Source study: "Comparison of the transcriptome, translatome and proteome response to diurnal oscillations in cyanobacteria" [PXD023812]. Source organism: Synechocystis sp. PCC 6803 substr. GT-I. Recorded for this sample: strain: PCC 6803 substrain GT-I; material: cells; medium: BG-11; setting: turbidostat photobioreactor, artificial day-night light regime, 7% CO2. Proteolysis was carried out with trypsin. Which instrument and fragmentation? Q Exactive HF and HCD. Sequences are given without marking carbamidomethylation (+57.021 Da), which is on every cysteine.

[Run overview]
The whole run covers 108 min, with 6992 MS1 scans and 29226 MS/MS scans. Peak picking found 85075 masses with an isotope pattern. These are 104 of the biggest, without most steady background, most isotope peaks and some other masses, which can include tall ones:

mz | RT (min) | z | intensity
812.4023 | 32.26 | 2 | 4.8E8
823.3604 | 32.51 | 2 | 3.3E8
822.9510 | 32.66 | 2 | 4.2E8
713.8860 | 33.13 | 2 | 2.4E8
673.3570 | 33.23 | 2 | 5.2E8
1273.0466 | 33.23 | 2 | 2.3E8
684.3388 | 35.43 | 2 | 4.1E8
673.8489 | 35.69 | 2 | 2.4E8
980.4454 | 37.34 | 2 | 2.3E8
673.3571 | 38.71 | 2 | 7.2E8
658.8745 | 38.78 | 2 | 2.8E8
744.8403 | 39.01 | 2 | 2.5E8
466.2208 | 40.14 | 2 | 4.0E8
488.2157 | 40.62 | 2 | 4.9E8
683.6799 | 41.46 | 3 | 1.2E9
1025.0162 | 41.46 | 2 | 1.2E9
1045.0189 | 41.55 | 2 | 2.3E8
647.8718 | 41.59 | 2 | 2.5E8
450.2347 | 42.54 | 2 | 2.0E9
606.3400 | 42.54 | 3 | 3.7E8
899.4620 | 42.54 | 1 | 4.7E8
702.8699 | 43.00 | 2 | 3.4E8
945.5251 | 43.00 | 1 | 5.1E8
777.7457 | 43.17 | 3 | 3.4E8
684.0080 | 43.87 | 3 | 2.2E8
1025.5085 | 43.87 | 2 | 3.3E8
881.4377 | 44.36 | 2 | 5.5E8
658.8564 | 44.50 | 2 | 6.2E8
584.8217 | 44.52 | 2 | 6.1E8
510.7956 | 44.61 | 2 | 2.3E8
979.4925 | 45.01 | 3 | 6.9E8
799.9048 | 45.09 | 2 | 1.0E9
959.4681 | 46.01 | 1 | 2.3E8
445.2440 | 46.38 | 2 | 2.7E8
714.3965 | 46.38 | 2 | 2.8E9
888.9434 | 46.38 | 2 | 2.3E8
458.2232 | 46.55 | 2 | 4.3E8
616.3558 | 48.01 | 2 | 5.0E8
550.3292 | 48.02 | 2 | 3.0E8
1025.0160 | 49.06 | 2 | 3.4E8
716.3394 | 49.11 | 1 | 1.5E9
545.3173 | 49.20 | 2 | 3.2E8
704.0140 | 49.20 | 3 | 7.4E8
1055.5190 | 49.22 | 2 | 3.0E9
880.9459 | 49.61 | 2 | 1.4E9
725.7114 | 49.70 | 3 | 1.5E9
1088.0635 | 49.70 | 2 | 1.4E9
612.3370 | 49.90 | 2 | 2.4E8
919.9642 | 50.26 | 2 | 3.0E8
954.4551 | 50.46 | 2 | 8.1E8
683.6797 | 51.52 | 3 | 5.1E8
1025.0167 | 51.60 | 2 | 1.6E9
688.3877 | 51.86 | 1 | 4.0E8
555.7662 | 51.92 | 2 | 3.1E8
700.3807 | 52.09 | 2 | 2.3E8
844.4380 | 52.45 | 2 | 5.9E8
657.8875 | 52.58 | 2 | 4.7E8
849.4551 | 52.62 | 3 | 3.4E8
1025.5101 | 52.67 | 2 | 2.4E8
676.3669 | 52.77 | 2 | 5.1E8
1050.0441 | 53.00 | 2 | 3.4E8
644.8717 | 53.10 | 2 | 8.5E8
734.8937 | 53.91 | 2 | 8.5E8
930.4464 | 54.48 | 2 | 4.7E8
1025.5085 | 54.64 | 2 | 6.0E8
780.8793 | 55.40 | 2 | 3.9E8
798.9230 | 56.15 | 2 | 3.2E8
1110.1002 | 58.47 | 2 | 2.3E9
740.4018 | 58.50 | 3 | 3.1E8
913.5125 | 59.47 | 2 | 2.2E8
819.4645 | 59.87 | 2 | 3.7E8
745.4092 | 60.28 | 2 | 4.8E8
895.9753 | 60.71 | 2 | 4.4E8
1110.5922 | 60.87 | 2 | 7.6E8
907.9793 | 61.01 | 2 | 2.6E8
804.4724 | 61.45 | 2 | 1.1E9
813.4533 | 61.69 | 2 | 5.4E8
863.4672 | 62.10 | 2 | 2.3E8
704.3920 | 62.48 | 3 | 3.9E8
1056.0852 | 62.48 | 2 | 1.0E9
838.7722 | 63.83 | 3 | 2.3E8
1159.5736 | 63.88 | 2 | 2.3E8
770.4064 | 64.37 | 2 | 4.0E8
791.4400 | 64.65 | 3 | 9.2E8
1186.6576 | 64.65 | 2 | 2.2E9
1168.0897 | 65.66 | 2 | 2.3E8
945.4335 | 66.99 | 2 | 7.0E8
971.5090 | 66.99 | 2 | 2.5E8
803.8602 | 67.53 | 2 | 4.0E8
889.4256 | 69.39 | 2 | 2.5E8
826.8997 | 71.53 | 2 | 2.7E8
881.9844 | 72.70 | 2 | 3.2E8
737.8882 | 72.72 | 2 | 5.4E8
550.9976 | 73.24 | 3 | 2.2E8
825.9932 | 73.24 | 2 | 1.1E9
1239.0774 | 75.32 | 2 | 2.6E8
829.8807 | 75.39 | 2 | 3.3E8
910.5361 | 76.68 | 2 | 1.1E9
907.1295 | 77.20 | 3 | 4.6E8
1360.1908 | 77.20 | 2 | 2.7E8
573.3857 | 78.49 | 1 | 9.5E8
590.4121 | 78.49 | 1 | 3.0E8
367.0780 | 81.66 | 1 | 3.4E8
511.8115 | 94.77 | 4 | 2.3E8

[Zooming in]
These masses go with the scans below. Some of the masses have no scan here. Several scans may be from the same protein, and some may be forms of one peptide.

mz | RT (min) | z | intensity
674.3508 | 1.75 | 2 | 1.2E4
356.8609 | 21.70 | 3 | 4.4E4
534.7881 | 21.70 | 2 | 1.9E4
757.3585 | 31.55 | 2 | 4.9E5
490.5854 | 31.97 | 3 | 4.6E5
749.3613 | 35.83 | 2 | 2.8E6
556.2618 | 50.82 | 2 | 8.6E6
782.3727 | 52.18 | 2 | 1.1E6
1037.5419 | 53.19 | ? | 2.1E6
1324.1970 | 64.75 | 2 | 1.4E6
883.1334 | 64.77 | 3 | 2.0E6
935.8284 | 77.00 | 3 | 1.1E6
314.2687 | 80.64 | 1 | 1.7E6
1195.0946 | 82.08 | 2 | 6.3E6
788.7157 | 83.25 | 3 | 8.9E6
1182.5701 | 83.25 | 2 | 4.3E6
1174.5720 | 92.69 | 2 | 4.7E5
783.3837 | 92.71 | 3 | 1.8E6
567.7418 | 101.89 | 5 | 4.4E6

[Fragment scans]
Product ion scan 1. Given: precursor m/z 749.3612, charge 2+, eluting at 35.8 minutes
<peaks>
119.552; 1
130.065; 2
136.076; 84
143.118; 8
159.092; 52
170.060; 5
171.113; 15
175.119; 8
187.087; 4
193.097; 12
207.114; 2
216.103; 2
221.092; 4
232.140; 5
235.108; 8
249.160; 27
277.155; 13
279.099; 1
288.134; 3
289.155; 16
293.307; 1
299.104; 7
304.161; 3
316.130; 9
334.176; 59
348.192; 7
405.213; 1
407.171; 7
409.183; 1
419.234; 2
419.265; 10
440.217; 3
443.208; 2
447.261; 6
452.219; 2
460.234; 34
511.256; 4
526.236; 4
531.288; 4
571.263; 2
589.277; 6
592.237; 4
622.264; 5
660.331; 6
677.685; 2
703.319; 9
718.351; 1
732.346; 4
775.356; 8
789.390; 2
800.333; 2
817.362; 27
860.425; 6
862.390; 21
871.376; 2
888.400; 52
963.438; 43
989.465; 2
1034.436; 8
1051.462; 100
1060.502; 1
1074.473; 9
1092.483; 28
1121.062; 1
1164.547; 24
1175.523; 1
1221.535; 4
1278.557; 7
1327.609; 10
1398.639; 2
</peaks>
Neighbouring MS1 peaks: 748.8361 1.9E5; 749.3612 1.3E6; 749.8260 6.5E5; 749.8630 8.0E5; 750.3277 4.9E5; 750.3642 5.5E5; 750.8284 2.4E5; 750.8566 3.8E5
Rank 1: VAYIYANNEPMGR - confident
From: Slr0645 protein (slr0645, Q55727)
Fragment ions: [(1051.462, "y9"), (136.076, "imm Y"), (334.176, "b3"), (888.400, "y8"), (460.234, "y4"), (817.362, "y7"), (249.160, "int(YI-CO)"), (1164.547, "y10"), (171.113, "b2"), (277.155, "int(YI)"), (419.265, "a4"), (1327.609, "y11"), (703.319, "y6"), (1034.436, "y9-NH3"), (175.119, "y1"), (143.118, "a2"), (235.108, "int(AY)"), (348.192, "int(AYI)"), (589.277, "y5"), (447.261, "b4"), (232.140, "y2"), (526.236, "y9^2"), (511.256, "int(AYIY)"), (440.217, "int(YIY)"), (207.114, "int(AY-CO)"), (443.208, "y4-NH3"), (571.263, "y5-H2O"), (1398.639, "y12"), (871.376, "y8-NH3"), (800.333, "y7-NH3"), (409.183, "y7^2")]
Probably mixed in: GYWETSDENLER, 2+, precursor 749.83. Ions: b2 221.092, y2 304.161, b3 407.171, y4 531.288, y5 660.331, y6 775.356, y7 862.390, y8 963.438, y9 1092.483, y10 1278.557

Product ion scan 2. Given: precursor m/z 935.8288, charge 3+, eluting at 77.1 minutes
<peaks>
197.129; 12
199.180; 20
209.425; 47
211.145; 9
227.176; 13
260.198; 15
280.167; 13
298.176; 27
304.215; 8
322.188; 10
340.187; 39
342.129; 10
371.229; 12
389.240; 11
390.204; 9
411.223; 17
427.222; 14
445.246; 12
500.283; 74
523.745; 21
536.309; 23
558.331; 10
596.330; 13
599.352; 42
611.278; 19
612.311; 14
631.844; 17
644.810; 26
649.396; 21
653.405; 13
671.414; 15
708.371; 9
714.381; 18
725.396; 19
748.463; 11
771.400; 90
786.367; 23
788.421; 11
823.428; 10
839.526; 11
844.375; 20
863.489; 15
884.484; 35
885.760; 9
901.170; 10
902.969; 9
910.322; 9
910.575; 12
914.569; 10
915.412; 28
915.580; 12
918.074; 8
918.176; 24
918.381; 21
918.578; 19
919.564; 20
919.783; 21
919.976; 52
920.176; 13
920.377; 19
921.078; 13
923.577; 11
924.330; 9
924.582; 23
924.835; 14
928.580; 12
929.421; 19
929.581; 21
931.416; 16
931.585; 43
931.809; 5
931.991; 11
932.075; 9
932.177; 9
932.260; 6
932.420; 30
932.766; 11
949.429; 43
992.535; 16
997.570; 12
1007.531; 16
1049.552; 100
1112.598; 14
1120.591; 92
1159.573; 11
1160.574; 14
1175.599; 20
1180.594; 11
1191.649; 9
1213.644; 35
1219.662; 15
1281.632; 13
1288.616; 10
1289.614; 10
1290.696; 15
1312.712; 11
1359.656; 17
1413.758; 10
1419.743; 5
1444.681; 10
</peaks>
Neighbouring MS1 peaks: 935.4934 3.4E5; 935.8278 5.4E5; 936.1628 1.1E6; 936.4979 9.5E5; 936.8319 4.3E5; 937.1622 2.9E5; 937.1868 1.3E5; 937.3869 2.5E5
Rank 1: no peptide assigned
A peptide near this m/z would explain some peaks: LIPVTFPEDYPLEAVAGEDVLFEIK, 3+, precursor 935.49. Ions: b2 227.176, y2 260.198, y3 389.240, y4 536.309, y5 649.396, b6 671.414, y6 748.463, y7 863.489, y8 992.535, y9 1049.552, y10 1120.591, b10 1175.599, y11 1219.662, y12 1290.696, y13 1419.743

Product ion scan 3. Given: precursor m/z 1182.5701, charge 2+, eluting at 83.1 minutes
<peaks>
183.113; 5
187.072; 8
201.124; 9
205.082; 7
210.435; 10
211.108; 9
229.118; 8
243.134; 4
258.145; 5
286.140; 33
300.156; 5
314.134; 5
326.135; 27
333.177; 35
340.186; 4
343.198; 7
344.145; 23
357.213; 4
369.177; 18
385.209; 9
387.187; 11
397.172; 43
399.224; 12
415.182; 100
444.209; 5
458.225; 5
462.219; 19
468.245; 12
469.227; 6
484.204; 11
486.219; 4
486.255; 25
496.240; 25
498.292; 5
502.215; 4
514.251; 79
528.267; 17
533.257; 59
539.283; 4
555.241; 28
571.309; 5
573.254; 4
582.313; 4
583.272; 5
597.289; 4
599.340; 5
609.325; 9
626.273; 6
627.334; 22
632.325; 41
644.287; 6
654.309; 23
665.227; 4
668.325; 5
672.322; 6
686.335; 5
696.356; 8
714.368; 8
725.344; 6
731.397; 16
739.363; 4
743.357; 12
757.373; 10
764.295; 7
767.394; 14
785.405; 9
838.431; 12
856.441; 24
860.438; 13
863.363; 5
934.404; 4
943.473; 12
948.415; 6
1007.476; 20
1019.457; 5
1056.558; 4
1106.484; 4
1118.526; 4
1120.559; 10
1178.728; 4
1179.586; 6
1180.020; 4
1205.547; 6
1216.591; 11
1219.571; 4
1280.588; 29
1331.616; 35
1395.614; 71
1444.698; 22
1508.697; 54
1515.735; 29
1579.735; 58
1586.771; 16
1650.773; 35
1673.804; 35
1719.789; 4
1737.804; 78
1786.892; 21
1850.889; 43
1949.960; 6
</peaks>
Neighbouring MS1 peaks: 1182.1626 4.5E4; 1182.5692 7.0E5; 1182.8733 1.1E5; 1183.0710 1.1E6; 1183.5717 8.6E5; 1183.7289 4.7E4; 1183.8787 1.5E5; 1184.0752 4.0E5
Rank 1: EVDAVISAAIDCIM(+15.99)EVVAEGEK - confident
From: DNA-binding protein HU (hup, P73418)
Fragment ions: [(415.182, "b4"), (514.251, "b5"), (1737.804, "y16"), (1395.614, "y12"), (533.257, "y5"), (1579.735, "y14"), (1508.697, "y13"), (1850.889, "y17"), (397.172, "b4-H2O"), (632.325, "y6"), (333.177, "y3"), (1650.773, "y15"), (1331.616, "y12-CH4SO"), (1673.804, "y16-CH4SO"), (286.140, "int(VDA)"), (1280.588, "y11"), (1515.735, "y14-CH4SO"), (326.135, "b3-H2O"), (486.255, "a5"), (496.240, "b5-H2O"), (856.441, "b9"), (344.145, "b3"), (1444.698, "y13-CH4SO"), (627.334, "b6"), (1786.892, "y17-CH4SO"), (1007.476, "y9"), (462.219, "y4"), (1586.771, "y15-CH4SO"), (731.397, "y7"), (767.394, "b8-H2O"), (860.438, "y8"), (399.224, "int(DAVI)"), (943.473, "y9-CH4SO"), (838.431, "b9-H2O"), (1216.591, "y11-CH4SO"), (387.187, "a4"), (1120.559, "y10"), (785.405, "b8"), (385.209, "int(VDAV)"), (609.325, "b6-H2O"), (201.124, "a2"), (211.108, "b2-H2O"), (696.356, "b7-H2O"), (714.368, "b7"), (229.118, "b2"), (187.072, "int(DA)"), (343.198, "int(ISAA)"), (1949.960, "y18"), (300.156, "int(AID)"), (444.209, "y4-H2O"), (599.340, "a6"), (258.145, "y2-H2O"), (1719.789, "y16-H2O"), (1056.558, "y10-CH4SO")]

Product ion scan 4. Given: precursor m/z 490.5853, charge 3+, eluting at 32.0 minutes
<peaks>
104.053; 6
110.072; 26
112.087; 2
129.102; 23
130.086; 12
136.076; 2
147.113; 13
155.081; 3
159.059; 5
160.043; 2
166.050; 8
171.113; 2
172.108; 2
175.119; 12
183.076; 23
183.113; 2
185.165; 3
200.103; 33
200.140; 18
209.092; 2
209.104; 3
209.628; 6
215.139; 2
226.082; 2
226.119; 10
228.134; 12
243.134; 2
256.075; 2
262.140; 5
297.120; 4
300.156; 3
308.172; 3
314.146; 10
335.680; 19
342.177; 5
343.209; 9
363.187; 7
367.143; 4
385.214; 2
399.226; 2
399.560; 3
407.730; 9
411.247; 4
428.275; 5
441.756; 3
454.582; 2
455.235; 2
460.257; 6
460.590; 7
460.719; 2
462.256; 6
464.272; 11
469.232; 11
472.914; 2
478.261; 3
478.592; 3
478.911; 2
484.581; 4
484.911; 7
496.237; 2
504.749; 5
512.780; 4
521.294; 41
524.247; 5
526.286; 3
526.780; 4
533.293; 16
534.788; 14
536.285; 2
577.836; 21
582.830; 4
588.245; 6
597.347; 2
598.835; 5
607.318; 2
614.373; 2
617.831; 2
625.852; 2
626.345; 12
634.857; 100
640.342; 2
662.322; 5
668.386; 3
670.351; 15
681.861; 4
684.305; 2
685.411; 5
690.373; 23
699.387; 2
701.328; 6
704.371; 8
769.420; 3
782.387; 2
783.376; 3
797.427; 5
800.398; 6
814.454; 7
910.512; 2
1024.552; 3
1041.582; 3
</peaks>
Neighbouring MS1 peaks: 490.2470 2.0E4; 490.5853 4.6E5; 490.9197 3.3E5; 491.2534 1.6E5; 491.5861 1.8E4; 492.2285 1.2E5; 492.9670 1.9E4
Rank 1: (+27.99)-MNKGELVHAVTDK - fairly confident
From: DNA-binding protein HU (hup, P73418)
Fragment ions: [(110.072, "imm H"), (129.102, "y1-H2O"), (335.680, "y6^2"), (533.293, "y5"), (670.351, "y6"), (534.788, "y10^2"), (147.113, "y1"), (130.086, "y1-NH3"), (469.232, "b8^2"), (484.911, "precursor-NH3^3"), (363.187, "y3"), (588.245, "b5"), (104.053, "imm M"), (462.256, "y4"), (701.328, "b6"), (800.398, "b7"), (262.140, "y2"), (504.749, "b9^2"), (598.835, "y11^2"), (662.322, "b12^2"), (484.581, "precursor-H2O^3"), (441.756, "y8^2"), (300.156, "int(GEL)"), (783.376, "b7-NH3"), (769.420, "y7"), (308.172, "int(VHA)"), (399.560, "y11^3"), (385.214, "y7^2"), (460.719, "b8-NH3^2"), (684.305, "b6-NH3"), (256.075, "b2-H2O"), (160.043, "b1"), (782.387, "b7-H2O"), (496.237, "b9-NH3^2"), (399.226, "int(GELV)")]

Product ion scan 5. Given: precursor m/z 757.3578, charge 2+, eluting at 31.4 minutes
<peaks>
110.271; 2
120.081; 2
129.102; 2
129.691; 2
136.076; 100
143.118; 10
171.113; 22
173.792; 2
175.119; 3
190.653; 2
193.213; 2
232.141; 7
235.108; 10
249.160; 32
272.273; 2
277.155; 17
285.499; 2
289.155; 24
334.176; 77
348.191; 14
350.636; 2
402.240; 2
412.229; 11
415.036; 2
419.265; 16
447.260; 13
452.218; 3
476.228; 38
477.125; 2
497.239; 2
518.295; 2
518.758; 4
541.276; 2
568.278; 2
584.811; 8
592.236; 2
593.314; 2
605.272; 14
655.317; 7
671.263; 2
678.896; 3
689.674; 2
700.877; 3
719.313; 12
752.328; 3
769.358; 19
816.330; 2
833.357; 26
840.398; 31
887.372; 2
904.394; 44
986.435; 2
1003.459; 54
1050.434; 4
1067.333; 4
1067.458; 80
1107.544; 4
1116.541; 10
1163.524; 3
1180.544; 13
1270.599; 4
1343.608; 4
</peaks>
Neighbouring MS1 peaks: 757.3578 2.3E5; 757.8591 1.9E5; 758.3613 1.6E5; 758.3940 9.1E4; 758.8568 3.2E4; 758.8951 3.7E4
Against scan 1, the neutral mass is about 15.99 Da heavier. Recurring here: scan 1's b2, b3, b4, y1 and y2. Shifted by that mass: that scan's y4 to 476.228, y5 to 605.272, y6 to 719.313, y7 to 833.357, y8 to 904.394.
Rank 1: VAYIYANNEPM(+15.99)GR - confident
From: Slr0645 protein (slr0645, Q55727)
Fragment ions: [(136.076, "imm Y"), (1067.458, "y9"), (334.176, "b3"), (1003.459, "y9-CH4SO"), (904.394, "y8"), (476.228, "y4"), (249.160, "int(YI-CO)"), (840.398, "y8-CH4SO"), (833.357, "y7"), (171.113, "b2"), (769.358, "y7-CH4SO"), (277.155, "int(YI)"), (419.265, "a4"), (605.272, "y5"), (348.191, "int(AYI)"), (1180.544, "y10"), (447.260, "b4"), (719.313, "y6"), (412.229, "y4-CH4SO"), (1116.541, "y10-CH4SO"), (143.118, "a2"), (235.108, "int(AY)"), (232.141, "y2"), (655.317, "y6-CH4SO"), (1343.608, "y11"), (1050.434, "y9-NH3"), (1163.524, "y10-NH3"), (175.119, "y1"), (887.372, "y8-NH3"), (816.330, "y7-NH3"), (541.276, "y5-CH4SO")]

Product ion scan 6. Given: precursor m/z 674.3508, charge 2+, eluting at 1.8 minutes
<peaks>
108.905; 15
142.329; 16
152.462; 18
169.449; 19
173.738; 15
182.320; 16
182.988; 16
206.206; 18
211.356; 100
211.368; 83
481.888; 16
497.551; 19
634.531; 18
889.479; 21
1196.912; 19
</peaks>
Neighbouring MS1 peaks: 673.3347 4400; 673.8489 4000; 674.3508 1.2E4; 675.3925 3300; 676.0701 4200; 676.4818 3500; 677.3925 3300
Rank 1: (+42.01)-M(+15.99)RLEISSPQTK - tentative
From: sn-1 acyl-lipid omega-3 desaturase (ferredoxin) (desB, Q79EF1), if the peptide is right
Fragment ions: [(889.479, "y8")]

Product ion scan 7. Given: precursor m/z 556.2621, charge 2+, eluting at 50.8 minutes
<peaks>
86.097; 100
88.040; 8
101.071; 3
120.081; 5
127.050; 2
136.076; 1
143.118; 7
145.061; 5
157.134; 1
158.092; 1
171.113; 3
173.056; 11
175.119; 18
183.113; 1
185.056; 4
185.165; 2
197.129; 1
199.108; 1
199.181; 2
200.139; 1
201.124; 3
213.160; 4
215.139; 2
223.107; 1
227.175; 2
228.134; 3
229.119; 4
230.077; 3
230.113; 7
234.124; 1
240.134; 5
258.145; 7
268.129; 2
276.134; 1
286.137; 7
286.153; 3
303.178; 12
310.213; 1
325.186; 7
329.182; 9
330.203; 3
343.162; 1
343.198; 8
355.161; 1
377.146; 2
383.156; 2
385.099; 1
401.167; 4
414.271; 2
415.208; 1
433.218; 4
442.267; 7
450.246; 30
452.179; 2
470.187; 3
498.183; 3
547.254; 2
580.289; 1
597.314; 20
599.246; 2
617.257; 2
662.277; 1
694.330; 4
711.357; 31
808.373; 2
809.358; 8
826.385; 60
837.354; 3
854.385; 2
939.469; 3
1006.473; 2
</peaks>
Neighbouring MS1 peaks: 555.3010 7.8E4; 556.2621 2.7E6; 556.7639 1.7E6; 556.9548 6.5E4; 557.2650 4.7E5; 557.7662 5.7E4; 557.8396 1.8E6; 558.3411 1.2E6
Rank 1: DGLDNFFQR - confident
From: Slr0645 protein (slr0645, Q55727)
Fragment ions: [(86.097, "imm L/I"), (826.385, "y6"), (711.357, "y5"), (450.246, "y3"), (597.314, "y4"), (175.119, "y1"), (303.178, "y2"), (173.056, "b2"), (88.040, "a1"), (143.118, "int(GL-CO)"), (286.137, "b3"), (258.145, "a3"), (120.081, "imm F"), (145.061, "a2"), (229.119, "int(LD)"), (401.167, "b4"), (694.330, "y5-NH3"), (433.218, "y3-NH3"), (101.071, "imm Q"), (286.153, "y2-NH3"), (171.113, "int(GL)"), (498.183, "b5-NH3"), (230.077, "int(DN)"), (939.469, "y7"), (201.124, "int(LD-CO)"), (808.373, "y6-H2O"), (377.146, "int(DNF)"), (268.129, "b3-H2O"), (547.254, "precursor-H2O^2"), (383.156, "b4-H2O"), (276.134, "int(FQ)"), (158.092, "y1-NH3"), (662.277, "b6"), (580.289, "y4-NH3"), (343.162, "int(LDN)")]

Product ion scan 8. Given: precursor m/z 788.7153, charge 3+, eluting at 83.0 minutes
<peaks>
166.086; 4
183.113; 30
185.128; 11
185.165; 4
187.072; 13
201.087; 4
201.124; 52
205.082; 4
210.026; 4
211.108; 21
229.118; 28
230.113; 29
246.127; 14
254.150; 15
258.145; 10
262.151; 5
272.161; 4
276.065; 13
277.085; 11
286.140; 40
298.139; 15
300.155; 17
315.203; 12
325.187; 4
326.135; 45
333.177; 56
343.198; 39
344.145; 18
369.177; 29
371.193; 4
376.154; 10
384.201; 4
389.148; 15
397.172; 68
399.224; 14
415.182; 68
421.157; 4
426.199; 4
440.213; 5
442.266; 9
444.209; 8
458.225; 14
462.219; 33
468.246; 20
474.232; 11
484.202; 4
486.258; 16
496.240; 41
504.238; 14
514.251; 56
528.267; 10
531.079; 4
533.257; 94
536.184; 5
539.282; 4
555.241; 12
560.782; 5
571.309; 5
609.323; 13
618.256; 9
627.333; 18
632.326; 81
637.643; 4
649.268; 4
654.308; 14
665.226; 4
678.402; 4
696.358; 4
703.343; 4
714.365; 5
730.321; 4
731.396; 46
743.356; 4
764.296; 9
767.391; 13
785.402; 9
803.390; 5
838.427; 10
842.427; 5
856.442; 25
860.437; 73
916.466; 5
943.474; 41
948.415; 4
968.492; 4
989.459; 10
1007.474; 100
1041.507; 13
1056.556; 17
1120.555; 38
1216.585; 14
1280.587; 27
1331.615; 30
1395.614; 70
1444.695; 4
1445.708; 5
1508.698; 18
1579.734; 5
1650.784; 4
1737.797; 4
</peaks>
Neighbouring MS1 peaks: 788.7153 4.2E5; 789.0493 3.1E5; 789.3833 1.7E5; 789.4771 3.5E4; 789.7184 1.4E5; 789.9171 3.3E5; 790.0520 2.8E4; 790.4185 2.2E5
The same neutral mass as scan 3, in a different charge state and at about the same time. Recurring here: that scan's y9, y10, y11, y12, y13, y14, y15 and y16.
Rank 1: EVDAVISAAIDCIM(+15.99)EVVAEGEK - confident
From: DNA-binding protein HU (hup, P73418)
Fragment ions: [(1007.474, "y9"), (533.257, "y5"), (632.326, "y6"), (860.437, "y8"), (1395.614, "y12"), (397.172, "b4-H2O"), (415.182, "b4"), (514.251, "b5"), (333.177, "y3"), (201.124, "a2"), (731.396, "y7"), (326.135, "b3-H2O"), (496.240, "b5-H2O"), (943.474, "y9-CH4SO"), (286.140, "int(VDA)"), (343.198, "int(ISAA)"), (1120.555, "y10"), (462.219, "y4"), (1331.615, "y12-CH4SO"), (230.113, "int(SAA)"), (229.118, "b2"), (1280.587, "y11"), (856.442, "b9"), (211.108, "b2-H2O"), (344.145, "b3"), (1508.698, "y13"), (627.333, "b6"), (1056.556, "y10-CH4SO"), (300.155, "int(AID)"), (486.258, "a5"), (254.150, "int(ISA-H2O)"), (389.148, "int(IDC)"), (399.224, "int(DAVI)"), (504.238, "y9^2"), (1216.585, "y11-CH4SO"), (276.065, "int(DC)"), (609.323, "b6-H2O"), (187.072, "int(DA)"), (767.391, "b8-H2O"), (277.085, "int(M(+15.99)E)"), (185.128, "int(AI)"), (989.459, "y9-H2O"), (258.145, "y2-H2O"), (838.427, "b9-H2O"), (376.154, "int(M(+15.99)EV)"), (785.402, "b8"), (444.209, "y4-H2O"), (1579.734, "y14"), (1445.708, "y13-CH4SO isotope"), (842.427, "y8-H2O"), (560.782, "y10^2"), (536.184, "int(DCIM(+15.99))"), (714.365, "b7"), (371.193, "int(AAID)"), (421.157, "int(CIM(+15.99))"), (1650.784, "y15"), (1737.797, "y16"), (696.358, "b7-H2O"), (272.161, "int(ISA)"), (201.087, "int(AE)"), (1444.695, "y13-CH4SO")]

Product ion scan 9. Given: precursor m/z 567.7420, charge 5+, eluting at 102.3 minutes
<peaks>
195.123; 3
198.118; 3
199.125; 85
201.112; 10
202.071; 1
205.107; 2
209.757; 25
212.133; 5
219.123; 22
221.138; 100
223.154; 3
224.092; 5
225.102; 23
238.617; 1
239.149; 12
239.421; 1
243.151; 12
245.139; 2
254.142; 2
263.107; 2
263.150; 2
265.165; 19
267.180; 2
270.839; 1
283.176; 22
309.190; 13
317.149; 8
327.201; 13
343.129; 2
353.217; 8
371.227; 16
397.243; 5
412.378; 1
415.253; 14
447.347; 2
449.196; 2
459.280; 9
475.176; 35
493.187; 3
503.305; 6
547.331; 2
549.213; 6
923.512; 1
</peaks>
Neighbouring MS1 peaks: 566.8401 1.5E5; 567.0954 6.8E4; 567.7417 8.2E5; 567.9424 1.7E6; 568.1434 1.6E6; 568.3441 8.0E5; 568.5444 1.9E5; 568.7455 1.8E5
Rank 1: no reliable match

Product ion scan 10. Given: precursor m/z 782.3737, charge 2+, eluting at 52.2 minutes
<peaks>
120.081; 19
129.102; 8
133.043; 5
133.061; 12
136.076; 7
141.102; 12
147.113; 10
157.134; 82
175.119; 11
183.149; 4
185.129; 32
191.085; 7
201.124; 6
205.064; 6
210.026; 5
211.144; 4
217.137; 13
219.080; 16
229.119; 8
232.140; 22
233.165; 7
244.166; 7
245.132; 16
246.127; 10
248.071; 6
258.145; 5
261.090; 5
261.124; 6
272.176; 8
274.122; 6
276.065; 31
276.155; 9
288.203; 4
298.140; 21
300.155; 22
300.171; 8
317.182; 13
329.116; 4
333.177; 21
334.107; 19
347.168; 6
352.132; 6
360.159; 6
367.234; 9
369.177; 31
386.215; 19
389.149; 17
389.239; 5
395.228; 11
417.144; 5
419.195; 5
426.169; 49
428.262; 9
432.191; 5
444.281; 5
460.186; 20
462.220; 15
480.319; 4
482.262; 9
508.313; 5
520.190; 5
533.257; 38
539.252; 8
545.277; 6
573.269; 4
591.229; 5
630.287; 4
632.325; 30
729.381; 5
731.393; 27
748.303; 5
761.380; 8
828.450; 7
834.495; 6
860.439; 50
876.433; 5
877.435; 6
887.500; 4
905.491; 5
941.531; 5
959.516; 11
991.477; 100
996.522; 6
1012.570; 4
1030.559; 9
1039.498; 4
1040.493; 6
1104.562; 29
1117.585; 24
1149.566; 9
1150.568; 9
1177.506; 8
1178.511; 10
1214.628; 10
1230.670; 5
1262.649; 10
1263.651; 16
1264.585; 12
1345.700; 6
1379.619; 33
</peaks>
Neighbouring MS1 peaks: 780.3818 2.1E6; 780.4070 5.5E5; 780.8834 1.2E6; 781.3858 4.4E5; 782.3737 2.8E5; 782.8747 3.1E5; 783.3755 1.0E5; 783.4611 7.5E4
Relative to scan 8, the neutral mass is about 800.39 Da lighter. Recurring here: scan 8's y3, y4, y5, y6, y7 and y8.
Rank 1: AIDCIMEVVAEGEK - confident
From: DNA-binding protein HU (hup, P73418)
Fragment ions: [(991.477, "y9"), (157.134, "a2"), (860.439, "y8"), (533.257, "y5"), (1379.619, "y12"), (185.129, "b2"), (276.065, "int(DC)"), (632.325, "y6"), (1104.562, "y10"), (731.393, "y7"), (300.155, "b3"), (333.177, "y3"), (460.186, "b4"), (389.149, "int(IDC)"), (245.132, "int(IM)"), (462.220, "y4"), (217.137, "int(IM-CO)"), (1264.585, "y11"), (147.113, "y1"), (246.127, "int(CI-CO)"), (276.155, "y2"), (229.119, "int(ID)"), (129.102, "y1-H2O"), (274.122, "int(CI)"), (360.159, "int(MEV)"), (248.071, "int(DC-CO)"), (201.124, "int(ID-CO)"), (545.277, "a5"), (261.090, "int(ME)"), (258.145, "y2-H2O"), (133.043, "imm C(cam)"), (520.190, "int(DCIM)"), (432.191, "a4"), (573.269, "b5")]

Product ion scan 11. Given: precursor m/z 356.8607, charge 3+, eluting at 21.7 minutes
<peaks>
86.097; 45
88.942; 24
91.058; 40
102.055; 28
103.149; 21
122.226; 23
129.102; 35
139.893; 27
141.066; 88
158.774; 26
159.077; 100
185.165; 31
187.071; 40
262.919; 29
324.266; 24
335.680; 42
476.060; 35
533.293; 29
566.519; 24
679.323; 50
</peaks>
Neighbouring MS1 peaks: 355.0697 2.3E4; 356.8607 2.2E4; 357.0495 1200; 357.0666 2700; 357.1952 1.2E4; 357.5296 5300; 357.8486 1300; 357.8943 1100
Against scan 4, this peptide measures about 401.17 Da lighter. The peaks in common include scan 4's y5 and y6^2. Moved by the same mass: scan 4's b5 to 187.071 (b2 here).
Rank 1: GELVHAVTDK - fairly confident
From: DNA-binding protein HU (hup, P73418)
Fragment ions: [(159.077, "a2"), (86.097, "imm L/I"), (335.680, "y6^2"), (187.071, "b2"), (129.102, "y1-H2O"), (533.293, "y5"), (102.055, "imm E")]

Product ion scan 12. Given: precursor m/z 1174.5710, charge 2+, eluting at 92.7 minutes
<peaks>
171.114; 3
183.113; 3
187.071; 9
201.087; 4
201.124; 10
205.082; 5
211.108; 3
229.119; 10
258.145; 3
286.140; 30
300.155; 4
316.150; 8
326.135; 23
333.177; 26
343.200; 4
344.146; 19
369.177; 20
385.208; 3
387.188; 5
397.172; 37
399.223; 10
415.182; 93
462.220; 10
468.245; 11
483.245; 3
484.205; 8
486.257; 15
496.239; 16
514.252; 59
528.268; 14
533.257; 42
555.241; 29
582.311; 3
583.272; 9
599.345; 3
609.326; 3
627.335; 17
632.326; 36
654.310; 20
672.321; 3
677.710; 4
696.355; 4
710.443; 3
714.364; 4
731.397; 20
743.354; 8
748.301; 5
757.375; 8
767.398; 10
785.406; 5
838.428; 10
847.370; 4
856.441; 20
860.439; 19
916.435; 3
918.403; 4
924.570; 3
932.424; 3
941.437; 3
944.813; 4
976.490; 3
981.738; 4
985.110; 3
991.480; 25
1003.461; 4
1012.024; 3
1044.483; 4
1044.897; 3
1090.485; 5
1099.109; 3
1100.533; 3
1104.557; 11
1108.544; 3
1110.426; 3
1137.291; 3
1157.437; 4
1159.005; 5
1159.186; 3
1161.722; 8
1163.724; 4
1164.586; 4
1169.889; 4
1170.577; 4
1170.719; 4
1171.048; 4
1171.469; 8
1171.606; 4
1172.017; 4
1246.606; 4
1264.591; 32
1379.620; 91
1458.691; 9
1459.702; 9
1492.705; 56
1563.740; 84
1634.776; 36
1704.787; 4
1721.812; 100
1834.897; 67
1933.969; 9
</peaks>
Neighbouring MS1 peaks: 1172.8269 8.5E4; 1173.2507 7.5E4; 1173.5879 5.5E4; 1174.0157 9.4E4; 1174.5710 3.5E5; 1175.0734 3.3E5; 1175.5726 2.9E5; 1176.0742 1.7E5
Against scan 8, the neutral mass is about 16.00 Da lighter. Shared peaks include scan 8's b8, b9, y3, y4, y5, y6, y7 and y8. Moved by the same mass: that scan's y9 to 991.480, y10 to 1104.557, y11 to 1264.591, y12 to 1379.620, y13 to 1492.705.
Rank 1: EVDAVISAAIDCIMEVVAEGEK - confident
From: DNA-binding protein HU (hup, P73418)
Fragment ions: [(1721.812, "y16"), (415.182, "b4"), (1379.620, "y12"), (1563.740, "y14"), (1834.897, "y17"), (514.252, "b5"), (1492.705, "y13"), (533.257, "y5"), (397.172, "b4-H2O"), (632.326, "y6"), (1634.776, "y15"), (1264.591, "y11"), (286.140, "int(VDA)"), (333.177, "y3"), (991.480, "y9"), (326.135, "b3-H2O"), (731.397, "y7"), (856.441, "b9"), (344.146, "b3"), (860.439, "y8"), (627.335, "b6"), (496.239, "b5-H2O"), (486.257, "a5"), (1104.557, "y10"), (838.428, "b9-H2O"), (767.398, "b8-H2O"), (201.124, "a2"), (462.220, "y4"), (229.119, "b2"), (399.223, "int(DAVI)"), (187.071, "int(DA)"), (1933.969, "y18"), (316.150, "a3"), (785.406, "b8"), (387.188, "a4"), (300.155, "int(AID)"), (696.355, "b7-H2O"), (714.364, "b7"), (343.200, "int(ISAA)"), (201.087, "int(AE)"), (1704.787, "y16-NH3"), (609.326, "b6-H2O"), (599.345, "a6"), (211.108, "b2-H2O"), (385.208, "int(VDAV)"), (171.114, "int(AV)"), (258.145, "y2-H2O")]

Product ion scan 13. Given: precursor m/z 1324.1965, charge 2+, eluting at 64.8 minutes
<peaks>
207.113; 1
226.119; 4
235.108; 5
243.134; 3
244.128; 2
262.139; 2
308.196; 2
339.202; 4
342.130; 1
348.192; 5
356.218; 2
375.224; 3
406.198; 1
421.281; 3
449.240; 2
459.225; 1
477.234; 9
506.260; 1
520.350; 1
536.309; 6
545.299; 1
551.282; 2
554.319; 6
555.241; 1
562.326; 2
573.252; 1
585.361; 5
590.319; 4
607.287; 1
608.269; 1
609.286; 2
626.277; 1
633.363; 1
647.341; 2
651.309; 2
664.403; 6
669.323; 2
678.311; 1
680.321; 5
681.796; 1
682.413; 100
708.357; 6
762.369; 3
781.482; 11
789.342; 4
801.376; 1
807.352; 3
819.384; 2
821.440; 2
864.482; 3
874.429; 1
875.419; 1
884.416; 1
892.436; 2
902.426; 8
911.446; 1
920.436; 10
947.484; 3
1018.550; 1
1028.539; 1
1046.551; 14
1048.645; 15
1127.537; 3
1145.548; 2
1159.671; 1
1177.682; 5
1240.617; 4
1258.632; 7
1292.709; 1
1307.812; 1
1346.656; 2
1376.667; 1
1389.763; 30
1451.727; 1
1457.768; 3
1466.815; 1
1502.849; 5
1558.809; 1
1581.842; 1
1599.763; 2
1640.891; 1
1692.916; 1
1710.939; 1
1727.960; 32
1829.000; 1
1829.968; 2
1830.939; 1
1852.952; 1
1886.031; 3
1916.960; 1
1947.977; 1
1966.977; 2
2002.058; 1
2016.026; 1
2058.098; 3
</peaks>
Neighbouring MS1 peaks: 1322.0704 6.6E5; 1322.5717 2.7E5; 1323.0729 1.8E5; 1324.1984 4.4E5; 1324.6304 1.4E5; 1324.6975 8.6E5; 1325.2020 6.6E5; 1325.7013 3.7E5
Rank 1: AYIELGDGTPQLPDEPGIVPPLLDK - confident
From: Hydrogenase small subunit (hoxY, P74021)
Fragment ions: [(682.413, "y6"), (1727.960, "y16"), (1389.763, "y13"), (1048.645, "y10"), (781.482, "y7"), (920.436, "b9"), (477.234, "b4"), (902.426, "b9-H2O"), (1258.632, "b12"), (536.309, "int(PPLLD)"), (664.403, "y6-H2O"), (348.192, "b3"), (1502.849, "y14"), (235.108, "b2"), (680.321, "int(PQLPDE)"), (585.361, "y5"), (1177.682, "y11"), (339.202, "int(PQL)"), (1240.617, "b12-H2O"), (590.319, "b5"), (226.119, "int(PQ)"), (864.482, "y16^2"), (243.134, "int(IE)"), (762.369, "b7"), (1886.031, "y18"), (375.224, "y3"), (1127.537, "b11-H2O"), (421.281, "int(PPLL)"), (262.139, "y2"), (1145.548, "b11"), (562.326, "a5"), (609.286, "int(PDEPGI)"), (647.341, "b6"), (551.282, "int(PQLPD)"), (819.384, "b8"), (244.128, "y2-H2O"), (892.436, "a9"), (356.218, "int(IEL)"), (308.196, "int(PPL)"), (449.240, "a4"), (1599.763, "b15"), (1159.671, "y11-H2O"), (1829.000, "y17"), (1710.939, "y16-NH3"), (207.113, "a2"), (1947.977, "b19-H2O"), (801.376, "b8-H2O"), (406.198, "int(YIE)"), (1292.709, "y12"), (459.225, "b4-H2O"), (342.130, "int(PDE)")]

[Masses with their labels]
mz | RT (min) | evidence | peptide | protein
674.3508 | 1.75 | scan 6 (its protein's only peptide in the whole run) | (+42.01)-M(+15.99)RLEISSPQTK (only a guess) | desB, if the peptide is right (rests on one peptide)
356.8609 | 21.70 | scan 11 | GELVHAVTDK | hup
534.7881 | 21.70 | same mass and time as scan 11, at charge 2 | GELVHAVTDK | hup
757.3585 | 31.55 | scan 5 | VAYIYANNEPM(+15.99)GR | Slr0645 protein (Q55727)
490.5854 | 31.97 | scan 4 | (+27.99)-MNKGELVHAVTDK | hup
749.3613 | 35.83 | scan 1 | VAYIYANNEPMGR | Slr0645 protein (Q55727)
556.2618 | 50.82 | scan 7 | DGLDNFFQR | Slr0645 protein (Q55727)
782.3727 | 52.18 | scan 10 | AIDCIMEVVAEGEK | hup
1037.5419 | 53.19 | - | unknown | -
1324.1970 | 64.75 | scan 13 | AYIELGDGTPQLPDEPGIVPPLLDK | hoxY
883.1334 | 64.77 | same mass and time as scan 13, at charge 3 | AYIELGDGTPQLPDEPGIVPPLLDK | hoxY
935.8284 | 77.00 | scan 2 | unknown | -
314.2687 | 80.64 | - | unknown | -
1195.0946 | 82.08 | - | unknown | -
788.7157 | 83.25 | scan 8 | EVDAVISAAIDCIM(+15.99)EVVAEGEK | hup
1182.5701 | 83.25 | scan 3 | EVDAVISAAIDCIM(+15.99)EVVAEGEK | hup
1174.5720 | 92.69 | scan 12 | EVDAVISAAIDCIMEVVAEGEK | hup
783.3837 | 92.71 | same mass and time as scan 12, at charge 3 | EVDAVISAAIDCIMEVVAEGEK | hup
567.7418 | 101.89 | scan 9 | unknown | -

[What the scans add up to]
- Scans 1, 5 and 7: 2 peptides of Slr0645 protein (slr0645, Q55727). These scans cover residues 76-88 and 97-105 of its 206 residues.
- Scans 3, 4, 8, 10, 11 and 12: 4 peptides of DNA-binding protein HU (hup, P73418). These scans cover residues 1-13 and 26-47 of its 100 residues.